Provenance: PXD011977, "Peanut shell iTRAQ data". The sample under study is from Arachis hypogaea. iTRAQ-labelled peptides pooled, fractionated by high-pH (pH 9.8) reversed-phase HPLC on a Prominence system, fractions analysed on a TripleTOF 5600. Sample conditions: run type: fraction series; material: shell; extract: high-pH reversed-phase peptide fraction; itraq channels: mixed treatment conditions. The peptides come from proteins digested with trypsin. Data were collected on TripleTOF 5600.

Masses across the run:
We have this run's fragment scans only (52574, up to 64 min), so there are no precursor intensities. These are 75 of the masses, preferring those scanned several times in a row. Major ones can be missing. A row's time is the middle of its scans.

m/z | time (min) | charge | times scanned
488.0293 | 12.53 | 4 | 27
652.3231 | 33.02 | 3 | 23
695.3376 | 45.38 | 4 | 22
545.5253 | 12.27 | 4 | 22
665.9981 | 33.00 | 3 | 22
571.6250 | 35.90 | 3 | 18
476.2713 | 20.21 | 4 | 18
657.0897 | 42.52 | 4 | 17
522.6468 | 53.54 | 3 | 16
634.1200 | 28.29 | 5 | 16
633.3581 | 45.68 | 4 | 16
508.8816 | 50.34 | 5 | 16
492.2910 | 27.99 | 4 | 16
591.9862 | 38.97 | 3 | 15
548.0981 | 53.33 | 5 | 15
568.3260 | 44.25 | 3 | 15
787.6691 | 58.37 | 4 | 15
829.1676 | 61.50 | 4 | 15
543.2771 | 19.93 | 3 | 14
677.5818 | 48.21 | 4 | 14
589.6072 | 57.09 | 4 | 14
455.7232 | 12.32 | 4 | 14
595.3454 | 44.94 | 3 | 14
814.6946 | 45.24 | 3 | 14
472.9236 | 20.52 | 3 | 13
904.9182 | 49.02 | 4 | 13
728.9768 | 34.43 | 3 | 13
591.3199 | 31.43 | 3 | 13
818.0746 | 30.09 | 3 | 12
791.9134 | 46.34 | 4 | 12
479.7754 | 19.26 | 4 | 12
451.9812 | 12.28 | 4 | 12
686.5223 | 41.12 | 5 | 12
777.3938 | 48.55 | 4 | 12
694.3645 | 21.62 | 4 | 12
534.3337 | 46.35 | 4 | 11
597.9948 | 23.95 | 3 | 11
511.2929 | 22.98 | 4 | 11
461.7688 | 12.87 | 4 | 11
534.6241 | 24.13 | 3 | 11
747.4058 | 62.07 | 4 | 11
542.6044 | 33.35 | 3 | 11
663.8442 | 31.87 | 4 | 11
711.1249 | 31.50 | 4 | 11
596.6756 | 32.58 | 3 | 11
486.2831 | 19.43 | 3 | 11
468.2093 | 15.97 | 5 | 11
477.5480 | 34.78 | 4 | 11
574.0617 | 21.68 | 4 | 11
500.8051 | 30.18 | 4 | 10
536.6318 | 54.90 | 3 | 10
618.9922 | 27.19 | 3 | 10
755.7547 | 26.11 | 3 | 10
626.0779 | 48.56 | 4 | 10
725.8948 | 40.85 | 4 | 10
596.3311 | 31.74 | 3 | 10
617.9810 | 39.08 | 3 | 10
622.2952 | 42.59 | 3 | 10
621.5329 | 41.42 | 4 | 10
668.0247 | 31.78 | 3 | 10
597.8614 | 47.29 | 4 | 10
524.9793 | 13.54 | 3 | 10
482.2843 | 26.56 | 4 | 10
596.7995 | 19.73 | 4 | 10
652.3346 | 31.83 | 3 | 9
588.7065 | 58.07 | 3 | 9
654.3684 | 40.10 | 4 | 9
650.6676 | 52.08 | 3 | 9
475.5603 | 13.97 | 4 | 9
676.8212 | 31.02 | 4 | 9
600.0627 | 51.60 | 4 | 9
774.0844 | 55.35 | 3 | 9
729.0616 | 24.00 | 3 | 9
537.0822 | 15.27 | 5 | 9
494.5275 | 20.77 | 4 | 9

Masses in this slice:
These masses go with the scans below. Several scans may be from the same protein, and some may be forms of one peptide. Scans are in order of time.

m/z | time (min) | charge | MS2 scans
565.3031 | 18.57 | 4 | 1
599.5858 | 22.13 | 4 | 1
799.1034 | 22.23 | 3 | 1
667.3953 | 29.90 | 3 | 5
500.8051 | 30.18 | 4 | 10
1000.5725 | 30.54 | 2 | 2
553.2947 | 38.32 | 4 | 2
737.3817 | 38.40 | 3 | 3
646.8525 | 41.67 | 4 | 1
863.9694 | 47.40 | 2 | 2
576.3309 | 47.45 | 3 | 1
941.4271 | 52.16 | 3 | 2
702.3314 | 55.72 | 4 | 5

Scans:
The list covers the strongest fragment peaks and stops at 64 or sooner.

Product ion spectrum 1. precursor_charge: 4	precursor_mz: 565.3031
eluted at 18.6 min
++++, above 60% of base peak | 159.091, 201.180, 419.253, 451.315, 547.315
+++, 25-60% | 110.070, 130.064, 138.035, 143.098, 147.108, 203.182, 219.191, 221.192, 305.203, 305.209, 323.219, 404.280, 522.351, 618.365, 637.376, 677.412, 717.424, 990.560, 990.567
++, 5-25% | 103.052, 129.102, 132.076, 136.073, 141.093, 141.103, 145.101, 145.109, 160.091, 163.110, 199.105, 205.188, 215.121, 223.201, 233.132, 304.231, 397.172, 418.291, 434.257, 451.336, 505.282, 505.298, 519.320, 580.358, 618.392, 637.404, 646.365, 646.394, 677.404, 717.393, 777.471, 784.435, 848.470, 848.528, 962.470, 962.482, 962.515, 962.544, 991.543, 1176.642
Fragment assignments: 159.091 [Imm-W] | 305.209 [tag ion] | 451.315 [y1] | 580.358 [y2] | 677.412 [y3] | 990.560 [b7] | 1176.642 [b8]
Peptide: [+304.2054]-RSGATVNWEEFPEK[+304.2054]
Confidence in the match: fairly high
Protein: Alpha-1,4 glucan phosphorylase (Ahy_A10g047551, A0A445B2U3)

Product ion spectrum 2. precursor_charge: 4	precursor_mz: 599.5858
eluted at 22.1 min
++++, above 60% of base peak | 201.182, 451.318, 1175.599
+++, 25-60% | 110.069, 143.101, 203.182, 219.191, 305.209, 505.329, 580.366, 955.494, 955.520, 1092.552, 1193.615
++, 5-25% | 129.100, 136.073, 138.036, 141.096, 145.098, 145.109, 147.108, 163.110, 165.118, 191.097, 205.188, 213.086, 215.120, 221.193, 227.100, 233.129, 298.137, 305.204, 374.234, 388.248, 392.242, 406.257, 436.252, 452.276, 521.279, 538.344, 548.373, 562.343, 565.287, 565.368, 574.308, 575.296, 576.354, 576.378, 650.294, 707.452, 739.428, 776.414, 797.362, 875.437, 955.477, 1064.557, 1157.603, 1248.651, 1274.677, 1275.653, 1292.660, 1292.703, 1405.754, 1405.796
Fragment assignments: 110.069 [Imm-H] | 136.073 [Imm-Y] | 227.100 [internal-PE] | 298.137 [internal-PEA] | 305.209 [tag ion] | 374.234 [y4-NH3 2+] | 406.257 [b1] | 451.318 [y1] | 505.329 [b2] | 548.373 [a3] | 562.343 [y2-H2O] | 580.366 [y2] | 739.428 [b4] | 955.494 [b6] | 1064.557 [a7] | 1092.552 [b7] | 1175.599 [b8-H2O] | 1193.615 [b8] | 1274.677 [b9-H2O] | 1275.653 [b9-NH3] | 1292.660 [b9] | 1405.754 [b10]
Peptide: [+304.2054]-TVAYTN[+0.9840]HTVLPEALEK[+304.2054]
Confidence in the match: high
Protein: Alpha-1,4 glucan phosphorylase (Ahy_A10g047551, A0A445B2U3)

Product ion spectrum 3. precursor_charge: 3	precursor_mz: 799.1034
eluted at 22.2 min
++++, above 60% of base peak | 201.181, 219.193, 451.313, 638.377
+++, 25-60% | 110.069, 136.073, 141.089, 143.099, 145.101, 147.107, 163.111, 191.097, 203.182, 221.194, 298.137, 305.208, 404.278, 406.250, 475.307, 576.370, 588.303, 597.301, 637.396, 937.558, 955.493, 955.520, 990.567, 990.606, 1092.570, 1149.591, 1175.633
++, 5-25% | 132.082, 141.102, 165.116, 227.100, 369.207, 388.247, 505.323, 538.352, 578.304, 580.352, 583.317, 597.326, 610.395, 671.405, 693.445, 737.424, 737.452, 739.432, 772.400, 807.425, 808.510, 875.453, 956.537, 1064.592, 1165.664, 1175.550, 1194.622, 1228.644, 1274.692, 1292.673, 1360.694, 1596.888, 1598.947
The same neutral mass as scan 2, at another charge and at about the same time. Shared peaks include scan 2's b1, b2, b4, b6, b7, b9, y1 and y2.
Fragment assignments: 110.069 [Imm-H] | 136.073 [Imm-Y] | 298.137 [internal-PEA] | 305.208 [tag ion] | 406.250 [b1] | 451.313 [y1] | 505.323 [b2] | 576.370 [b3] | 580.352 [y2] | 588.303 [b8-H2O 2+] | 597.301 [b8 2+] | 693.445 [y3] | 739.432 [b4] | 807.425 [b12-H2O 2+] | 955.493 [b6] | 990.567 [y6] | 1092.570 [b7] | 1292.673 [b9]
Peptide: [+304.2054]-TVAYTN[+0.9840]HTVLPEALEK[+304.2054]
Confidence in the match: high
Protein: Alpha-1,4 glucan phosphorylase (Ahy_A10g047551, A0A445B2U3)

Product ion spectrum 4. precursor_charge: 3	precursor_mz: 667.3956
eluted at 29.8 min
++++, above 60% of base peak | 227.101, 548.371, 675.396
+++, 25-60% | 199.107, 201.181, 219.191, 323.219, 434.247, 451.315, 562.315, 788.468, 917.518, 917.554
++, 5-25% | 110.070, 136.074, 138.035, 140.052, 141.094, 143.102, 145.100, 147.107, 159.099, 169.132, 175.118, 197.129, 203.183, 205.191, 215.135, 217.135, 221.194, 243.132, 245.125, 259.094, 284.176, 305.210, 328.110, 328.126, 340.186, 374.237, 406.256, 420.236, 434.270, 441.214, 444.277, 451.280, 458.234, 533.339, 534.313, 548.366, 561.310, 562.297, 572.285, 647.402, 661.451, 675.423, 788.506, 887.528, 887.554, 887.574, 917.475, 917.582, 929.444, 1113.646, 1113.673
Fragment assignments: 305.210 [tag ion] | 340.186 [internal-LEP] | 406.256 [a1] | 434.247 [b1] | 444.277 [y5 2+] | 451.315 [y1] | 533.339 [y7-H2O 2+] | 534.313 [a2] | 548.371 [y2] | 562.315 [b2] | 647.402 [a3] | 661.451 [y3] | 675.396 [b3] | 788.468 [b4] | 887.554 [y5] | 917.518 [b5] | 1113.646 [b7]
Peptide: [+304.2054]-EQLLEPVPELPK[+304.2054]
Confidence in the match: high
Protein: Alpha-1,4 glucan phosphorylase (Ahy_A10g047551, A0A445B2U3)

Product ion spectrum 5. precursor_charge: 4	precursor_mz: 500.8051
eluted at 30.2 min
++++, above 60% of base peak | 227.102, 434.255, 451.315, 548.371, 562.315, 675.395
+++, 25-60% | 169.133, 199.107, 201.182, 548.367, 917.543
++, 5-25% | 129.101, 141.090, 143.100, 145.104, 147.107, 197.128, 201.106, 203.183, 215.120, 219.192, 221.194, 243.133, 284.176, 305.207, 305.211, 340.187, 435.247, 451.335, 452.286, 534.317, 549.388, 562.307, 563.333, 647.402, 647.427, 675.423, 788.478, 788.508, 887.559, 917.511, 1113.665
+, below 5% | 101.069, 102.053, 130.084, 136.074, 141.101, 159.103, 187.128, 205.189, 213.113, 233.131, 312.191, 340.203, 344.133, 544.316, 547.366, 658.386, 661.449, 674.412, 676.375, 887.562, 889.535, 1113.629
Same neutral mass as scan 4, in a different charge state and at about the same time. The peaks in common include scan 4's b3, b4, b5, b7, y1, y2, y3 and y5.
Fragment assignments: 101.069 [Imm-Q] | 102.053 [Imm-E] | 169.133 [internal-PV-CO] | 197.128 [internal-PV] | 199.107 [internal-EP-CO] | 227.102 [internal-EP] | 243.133 [internal-LE] | 305.211 [tag ion] | 340.187 [internal-LEP] | 434.255 [b1] | 451.315 [y1] | 534.317 [a2] | 548.371 [y2] | 562.315 [b2] | 647.402 [a3] | 661.449 [y3] | 675.395 [b3] | 788.478 [b4] | 887.559 [y5] | 917.511 [b5] | 1113.629 [b7]
Peptide: [+304.2054]-EQLLEPVPELPK[+304.2054]
Confidence in the match: high
Protein: Alpha-1,4 glucan phosphorylase (Ahy_A10g047551, A0A445B2U3)

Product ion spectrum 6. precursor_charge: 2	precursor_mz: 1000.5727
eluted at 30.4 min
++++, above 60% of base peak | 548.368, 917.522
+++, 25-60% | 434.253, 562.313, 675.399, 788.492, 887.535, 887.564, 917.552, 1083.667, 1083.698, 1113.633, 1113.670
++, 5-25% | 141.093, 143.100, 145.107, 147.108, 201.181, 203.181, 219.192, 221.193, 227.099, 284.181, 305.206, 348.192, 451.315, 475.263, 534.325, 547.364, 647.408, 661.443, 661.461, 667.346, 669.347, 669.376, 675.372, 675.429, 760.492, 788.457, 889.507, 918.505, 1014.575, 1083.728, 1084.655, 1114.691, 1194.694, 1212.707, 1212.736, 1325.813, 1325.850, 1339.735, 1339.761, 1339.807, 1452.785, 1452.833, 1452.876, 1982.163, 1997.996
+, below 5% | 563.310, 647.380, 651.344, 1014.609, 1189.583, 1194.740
The same neutral mass as scan 4, at another charge. Shared peaks include that scan's b2, b3, b5, b7, y1, y2, y3 and y5.
Fragment assignments: 434.253 [b1] | 451.315 [y1] | 534.325 [a2] | 548.368 [y2] | 562.313 [b2] | 647.408 [a3] | 661.461 [y3] | 675.399 [b3] | 788.492 [b4] | 887.564 [y5] | 917.522 [b5] | 1014.575 [b6] | 1083.667 [y7] | 1113.633 [b7] | 1194.694 [y8-H2O] | 1212.707 [y8] | 1325.813 [y9] | 1339.735 [b9] | 1452.833 [b10]
Peptide: [+304.2054]-EQLLEPVPELPK[+304.2054]
Confidence in the match: high
Protein: Alpha-1,4 glucan phosphorylase (Ahy_A10g047551, A0A445B2U3)

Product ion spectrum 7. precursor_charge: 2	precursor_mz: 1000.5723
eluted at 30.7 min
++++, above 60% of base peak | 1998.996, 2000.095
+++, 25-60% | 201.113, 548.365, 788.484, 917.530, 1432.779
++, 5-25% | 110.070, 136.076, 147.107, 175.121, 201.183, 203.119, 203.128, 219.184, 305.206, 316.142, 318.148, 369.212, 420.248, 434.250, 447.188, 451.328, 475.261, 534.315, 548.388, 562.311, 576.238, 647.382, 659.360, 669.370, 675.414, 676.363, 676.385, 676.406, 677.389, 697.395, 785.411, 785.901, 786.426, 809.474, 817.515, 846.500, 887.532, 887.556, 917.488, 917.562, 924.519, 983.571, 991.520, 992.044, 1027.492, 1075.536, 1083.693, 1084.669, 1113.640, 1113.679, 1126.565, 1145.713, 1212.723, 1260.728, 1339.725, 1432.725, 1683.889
The same precursor as scan 6 and at about the same time. The peaks in common include that scan's b2, b4, b5, b7, b9, y2, y5 and y8.
Fragment assignments: 434.250 [b1] | 534.315 [a2] | 548.365 [y2] | 562.311 [b2] | 788.484 [b4] | 887.556 [y5] | 917.530 [b5] | 1113.640 [b7] | 1212.723 [y8] | 1339.725 [b9]
Peptide: [+304.2054]-EQLLEPVPELPK[+304.2054]
Confidence in the match: high
Protein: Alpha-1,4 glucan phosphorylase (Ahy_A10g047551, A0A445B2U3)

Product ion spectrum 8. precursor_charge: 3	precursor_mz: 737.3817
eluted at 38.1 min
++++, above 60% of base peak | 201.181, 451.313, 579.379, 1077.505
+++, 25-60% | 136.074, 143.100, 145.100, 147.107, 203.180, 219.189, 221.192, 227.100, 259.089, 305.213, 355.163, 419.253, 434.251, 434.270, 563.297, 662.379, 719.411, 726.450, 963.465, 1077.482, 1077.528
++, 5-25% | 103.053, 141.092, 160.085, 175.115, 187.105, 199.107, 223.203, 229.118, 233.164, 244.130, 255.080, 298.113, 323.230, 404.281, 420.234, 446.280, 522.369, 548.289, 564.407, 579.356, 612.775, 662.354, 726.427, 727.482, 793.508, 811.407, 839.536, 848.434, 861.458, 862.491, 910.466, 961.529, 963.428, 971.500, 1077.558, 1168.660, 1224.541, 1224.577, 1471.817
Fragment assignments: 305.213 [tag ion] | 434.251 [b1] | 451.313 [y1] | 563.297 [b2] | 579.379 [y3] | 662.354 [b3] | 726.450 [y4] | 839.536 [y5] | 848.434 [b5] | 963.465 [b6] | 1077.505 [b7] | 1224.577 [b8]
Peptide: [+304.2054]-EEVGEDNFFLFGAK[+304.2054]
Confidence in the match: high
Protein: Alpha-1,4 glucan phosphorylase (Ahy_A10g047551, A0A445B2U3)

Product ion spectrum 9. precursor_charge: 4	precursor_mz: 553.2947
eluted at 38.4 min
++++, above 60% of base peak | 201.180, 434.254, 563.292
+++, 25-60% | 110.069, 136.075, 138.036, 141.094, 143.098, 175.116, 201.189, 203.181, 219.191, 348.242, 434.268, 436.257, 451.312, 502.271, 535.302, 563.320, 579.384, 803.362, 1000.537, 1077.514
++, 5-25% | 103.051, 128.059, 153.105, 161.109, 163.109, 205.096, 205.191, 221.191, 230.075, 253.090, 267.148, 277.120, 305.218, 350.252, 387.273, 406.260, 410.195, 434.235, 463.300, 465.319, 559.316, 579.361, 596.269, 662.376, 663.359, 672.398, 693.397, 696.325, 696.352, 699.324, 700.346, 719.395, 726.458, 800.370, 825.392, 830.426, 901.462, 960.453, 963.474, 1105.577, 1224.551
The same neutral mass as scan 8, at another charge and at about the same time. The peaks in common include scan 8's b1, b2, b6, b7, b8, y1, y3 and y4.
Fragment assignments: 305.218 [tag ion] | 406.260 [a1] | 434.254 [b1] | 451.312 [y1] | 535.302 [a2] | 563.292 [b2] | 579.384 [y3] | 662.376 [b3] | 719.395 [b4] | 726.458 [y4] | 830.426 [b5-H2O] | 963.474 [b6] | 1077.514 [b7] | 1224.551 [b8]
Peptide: [+304.2054]-EEVGEDNFFLFGAK[+304.2054]
Confidence in the match: high
Protein: Alpha-1,4 glucan phosphorylase (Ahy_A10g047551, A0A445B2U3)

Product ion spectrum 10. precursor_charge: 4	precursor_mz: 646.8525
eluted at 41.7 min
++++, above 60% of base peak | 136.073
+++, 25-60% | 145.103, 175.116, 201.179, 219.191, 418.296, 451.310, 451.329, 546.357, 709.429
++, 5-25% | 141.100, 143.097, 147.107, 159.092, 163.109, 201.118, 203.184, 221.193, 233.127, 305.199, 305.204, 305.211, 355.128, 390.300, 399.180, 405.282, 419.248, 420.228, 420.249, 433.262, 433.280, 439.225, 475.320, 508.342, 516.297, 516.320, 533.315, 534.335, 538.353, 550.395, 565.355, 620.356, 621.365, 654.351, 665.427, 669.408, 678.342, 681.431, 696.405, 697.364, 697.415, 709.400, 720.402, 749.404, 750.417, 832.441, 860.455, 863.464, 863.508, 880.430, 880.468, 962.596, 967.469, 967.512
Fragment assignments: none made
Peptide: no reliable match

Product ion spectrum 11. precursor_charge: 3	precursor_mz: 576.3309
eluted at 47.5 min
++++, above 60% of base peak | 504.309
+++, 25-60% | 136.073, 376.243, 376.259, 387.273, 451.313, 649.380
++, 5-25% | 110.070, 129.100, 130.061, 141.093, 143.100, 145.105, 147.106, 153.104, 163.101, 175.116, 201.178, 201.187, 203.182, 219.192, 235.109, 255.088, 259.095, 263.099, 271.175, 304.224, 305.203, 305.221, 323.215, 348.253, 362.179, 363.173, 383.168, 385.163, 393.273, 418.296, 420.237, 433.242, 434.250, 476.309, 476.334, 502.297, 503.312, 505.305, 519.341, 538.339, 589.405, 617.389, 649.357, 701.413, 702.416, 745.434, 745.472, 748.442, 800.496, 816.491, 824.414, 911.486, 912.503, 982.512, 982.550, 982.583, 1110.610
Fragment assignments: 175.116 [y1] | 271.175 [y2-NH3] | 348.253 [a1] | 376.243 [b1] | 387.273 [y3] | 476.309 [a2] | 502.297 [y4] | 504.309 [b2] | 589.405 [a3] | 617.389 [b3] | 649.357 [y5] | 748.442 [y6] | 816.491 [b5] | 911.486 [y7] | 982.550 [y8] | 1110.610 [y9]
Peptide: [+304.2054]-AQIQAYVFDVIR
Confidence in the match: high
Protein: Band 7 domain-containing protein (Ahy_B03g062618, A0A444ZV91)

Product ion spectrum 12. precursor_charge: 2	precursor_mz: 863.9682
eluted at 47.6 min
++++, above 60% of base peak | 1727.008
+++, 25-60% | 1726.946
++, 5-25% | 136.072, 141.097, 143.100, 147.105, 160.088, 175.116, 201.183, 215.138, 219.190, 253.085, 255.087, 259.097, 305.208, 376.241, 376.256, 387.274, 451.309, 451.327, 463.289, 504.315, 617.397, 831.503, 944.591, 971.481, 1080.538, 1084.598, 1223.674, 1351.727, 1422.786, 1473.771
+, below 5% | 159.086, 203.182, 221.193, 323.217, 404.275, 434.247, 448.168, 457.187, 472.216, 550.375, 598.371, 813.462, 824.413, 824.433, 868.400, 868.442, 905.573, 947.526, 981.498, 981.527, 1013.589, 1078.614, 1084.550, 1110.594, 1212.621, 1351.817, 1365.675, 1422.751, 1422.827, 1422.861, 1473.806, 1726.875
Same neutral mass as scan 11, at another charge and at about the same time. Shared peaks include that scan's b2, b3, y1, y3 and y9.
Fragment assignments: 175.116 [y1] | 376.256 [b1] | 387.274 [y3] | 504.315 [b2] | 617.397 [b3] | 1078.614 [b7] | 1110.594 [y9] | 1223.674 [y10] | 1351.727 [y11] | 1422.751 [b10-NH3]
Peptide: [+304.2054]-AQIQAYVFDVIR
Confidence in the match: fairly high
Protein: Band 7 domain-containing protein (Ahy_B03g062618, A0A444ZV91)

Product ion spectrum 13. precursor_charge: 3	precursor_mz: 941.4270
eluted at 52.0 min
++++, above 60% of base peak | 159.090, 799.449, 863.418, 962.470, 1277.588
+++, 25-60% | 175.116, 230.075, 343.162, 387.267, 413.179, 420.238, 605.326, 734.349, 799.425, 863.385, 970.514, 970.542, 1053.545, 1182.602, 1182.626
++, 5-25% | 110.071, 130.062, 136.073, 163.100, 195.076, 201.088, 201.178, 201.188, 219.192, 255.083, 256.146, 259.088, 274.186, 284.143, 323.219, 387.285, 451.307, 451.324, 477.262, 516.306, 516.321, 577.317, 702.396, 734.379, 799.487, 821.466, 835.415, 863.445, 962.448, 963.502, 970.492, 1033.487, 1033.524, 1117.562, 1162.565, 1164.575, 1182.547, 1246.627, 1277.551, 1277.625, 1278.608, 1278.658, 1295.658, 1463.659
Fragment assignments: 159.090 [Imm-W] | 175.116 [y1] | 201.088 [internal-AE] | 274.186 [y2] | 387.267 [y3] | 420.238 [b1] | 477.262 [b2] | 516.321 [y4] | 577.317 [a3] | 605.326 [b3] | 702.396 [y5] | 734.349 [b4] | 799.449 [y6] | 835.415 [a5] | 863.418 [b5] | 962.470 [b6] | 970.514 [y8] | 1033.524 [b7] | 1053.545 [y9-CH4SO] | 1117.562 [y9] | 1162.565 [b8] | 1277.588 [b9] | 1463.659 [b10]
Peptide: [+304.2054]-DGQEEVAEDWLEM[+15.9949]GNPWEIVR
Confidence in the match: high
Protein: Alpha-1,4 glucan phosphorylase (Ahy_A10g047551, A0A445B2U3)

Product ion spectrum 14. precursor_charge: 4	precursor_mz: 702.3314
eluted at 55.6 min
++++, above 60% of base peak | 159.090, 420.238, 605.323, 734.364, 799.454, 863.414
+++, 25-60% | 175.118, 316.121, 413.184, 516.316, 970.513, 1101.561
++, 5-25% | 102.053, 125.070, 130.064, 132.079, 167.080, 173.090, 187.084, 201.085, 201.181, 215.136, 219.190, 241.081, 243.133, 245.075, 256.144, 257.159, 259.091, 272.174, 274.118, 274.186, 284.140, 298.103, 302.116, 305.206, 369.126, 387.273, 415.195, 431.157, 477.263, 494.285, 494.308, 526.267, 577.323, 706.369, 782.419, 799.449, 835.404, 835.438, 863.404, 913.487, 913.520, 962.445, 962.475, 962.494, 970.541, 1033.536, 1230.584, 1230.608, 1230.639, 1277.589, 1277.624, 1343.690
Relative to scan 13, the neutral mass is about 15.96 Da lighter. Recurring here: that scan's b6, b9, y1, y2, y3, y4, y6 and y8.
Fragment assignments: 159.090 [Imm-W] | 175.118 [y1] | 241.081 [internal-EE-H2O] | 243.133 [internal-LE] | 256.144 [internal-PW-CO] | 257.159 [y2-NH3] | 259.091 [internal-EE] | 274.118 [internal-DW-CO] | 274.186 [y2] | 284.140 [internal-PW] | 302.116 [internal-DW] | 387.273 [y3] | 413.184 [internal-PWE] | 415.195 [internal-DWL] | 420.238 [b1] | 431.157 [internal-EDW] | 477.263 [b2] | 516.316 [y4] | 526.267 [internal-PWEI] | 577.323 [a3] | 605.323 [b3] | 706.369 [a4] | 734.364 [b4] | 782.419 [y6-NH3] | 799.449 [y6] | 863.404 [b5] | 913.487 [y7] | 962.475 [b6] | 970.513 [y8] | 1101.561 [y9] | 1230.584 [y10] | 1277.589 [b9] | 1343.690 [y11]
Peptide: [+304.2054]-DGQEEVAEDWLEMGNPWEIVR
Confidence in the match: high
Protein: Alpha-1,4 glucan phosphorylase (Ahy_A10g047551, A0A445B2U3)

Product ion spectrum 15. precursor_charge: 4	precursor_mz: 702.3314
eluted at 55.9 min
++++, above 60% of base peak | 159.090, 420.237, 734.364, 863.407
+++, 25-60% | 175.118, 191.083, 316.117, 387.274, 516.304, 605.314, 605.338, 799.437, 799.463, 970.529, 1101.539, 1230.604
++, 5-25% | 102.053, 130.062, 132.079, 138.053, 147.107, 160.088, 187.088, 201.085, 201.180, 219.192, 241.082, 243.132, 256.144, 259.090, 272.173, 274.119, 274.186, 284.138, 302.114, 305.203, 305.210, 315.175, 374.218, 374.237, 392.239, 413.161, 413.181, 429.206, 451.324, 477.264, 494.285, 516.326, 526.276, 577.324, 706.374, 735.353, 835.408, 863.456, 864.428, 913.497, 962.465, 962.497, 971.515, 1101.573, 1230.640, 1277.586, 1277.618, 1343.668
Same precursor as scan 14 and at about the same time. Shared peaks include that scan's y2, y3, y6, y7, y8, y9, y10 and y11.
Fragment assignments: 159.090 [Imm-W] | 175.118 [y1] | 201.085 [internal-AE] | 241.082 [internal-EE-H2O] | 243.132 [internal-LE] | 256.144 [internal-PW-CO] | 259.090 [internal-EE] | 274.119 [internal-DW-CO] | 274.186 [y2] | 284.138 [internal-PW] | 302.114 [internal-DW] | 305.210 [tag ion] | 387.274 [y3] | 392.239 [a1] | 413.181 [internal-PWE] | 420.237 [b1] | 477.264 [b2] | 577.324 [a3] | 605.314 [b3] | 734.364 [b4] | 799.437 [y6] | 835.408 [a5] | 863.407 [b5] | 913.497 [y7] | 962.465 [b6] | 970.529 [y8] | 1101.539 [y9] | 1230.604 [y10] | 1277.586 [b9] | 1343.668 [y11]
Peptide: [+304.2054]-DGQEEVAEDWLEMGNPWEIVR
Confidence in the match: high
Protein: Alpha-1,4 glucan phosphorylase (Ahy_A10g047551, A0A445B2U3)

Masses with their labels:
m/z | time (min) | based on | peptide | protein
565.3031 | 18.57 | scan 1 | [+304.2054]-RSGATVNWEEFPEK[+304.2054] | Alpha-1,4 glucan phosphorylase (A0A445B2U3)
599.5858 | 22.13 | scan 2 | [+304.2054]-TVAYTN[+0.9840]HTVLPEALEK[+304.2054] | Alpha-1,4 glucan phosphorylase (A0A445B2U3)
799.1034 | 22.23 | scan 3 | [+304.2054]-TVAYTN[+0.9840]HTVLPEALEK[+304.2054] | Alpha-1,4 glucan phosphorylase (A0A445B2U3)
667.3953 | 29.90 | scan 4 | [+304.2054]-EQLLEPVPELPK[+304.2054] | Alpha-1,4 glucan phosphorylase (A0A445B2U3)
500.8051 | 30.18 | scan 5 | [+304.2054]-EQLLEPVPELPK[+304.2054] | Alpha-1,4 glucan phosphorylase (A0A445B2U3)
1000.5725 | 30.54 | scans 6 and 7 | [+304.2054]-EQLLEPVPELPK[+304.2054] | Alpha-1,4 glucan phosphorylase (A0A445B2U3)
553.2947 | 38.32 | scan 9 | [+304.2054]-EEVGEDNFFLFGAK[+304.2054] | Alpha-1,4 glucan phosphorylase (A0A445B2U3)
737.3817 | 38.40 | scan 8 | [+304.2054]-EEVGEDNFFLFGAK[+304.2054] | Alpha-1,4 glucan phosphorylase (A0A445B2U3)
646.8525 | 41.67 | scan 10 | unknown | -
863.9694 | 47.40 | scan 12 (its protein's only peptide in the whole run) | [+304.2054]-AQIQAYVFDVIR | Band 7 domain-containing protein (A0A444ZV91) (rests on one peptide)
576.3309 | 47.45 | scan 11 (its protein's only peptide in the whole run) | [+304.2054]-AQIQAYVFDVIR | Band 7 domain-containing protein (A0A444ZV91) (rests on one peptide)
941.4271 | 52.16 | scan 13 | [+304.2054]-DGQEEVAEDWLEM[+15.9949]GNPWEIVR | Alpha-1,4 glucan phosphorylase (A0A445B2U3)
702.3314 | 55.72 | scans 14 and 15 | [+304.2054]-DGQEEVAEDWLEMGNPWEIVR | Alpha-1,4 glucan phosphorylase (A0A445B2U3)

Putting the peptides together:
- Scans 1, 2, 3, 4, 5, 6, 7, 8, 9, 13, 14 and 15: 5 peptides of Alpha-1,4 glucan phosphorylase (Ahy_A10g047551, A0A445B2U3). These scans cover residues 252-272, 395-408, 447-462, 568-579 and 848-861 of its 981 residues.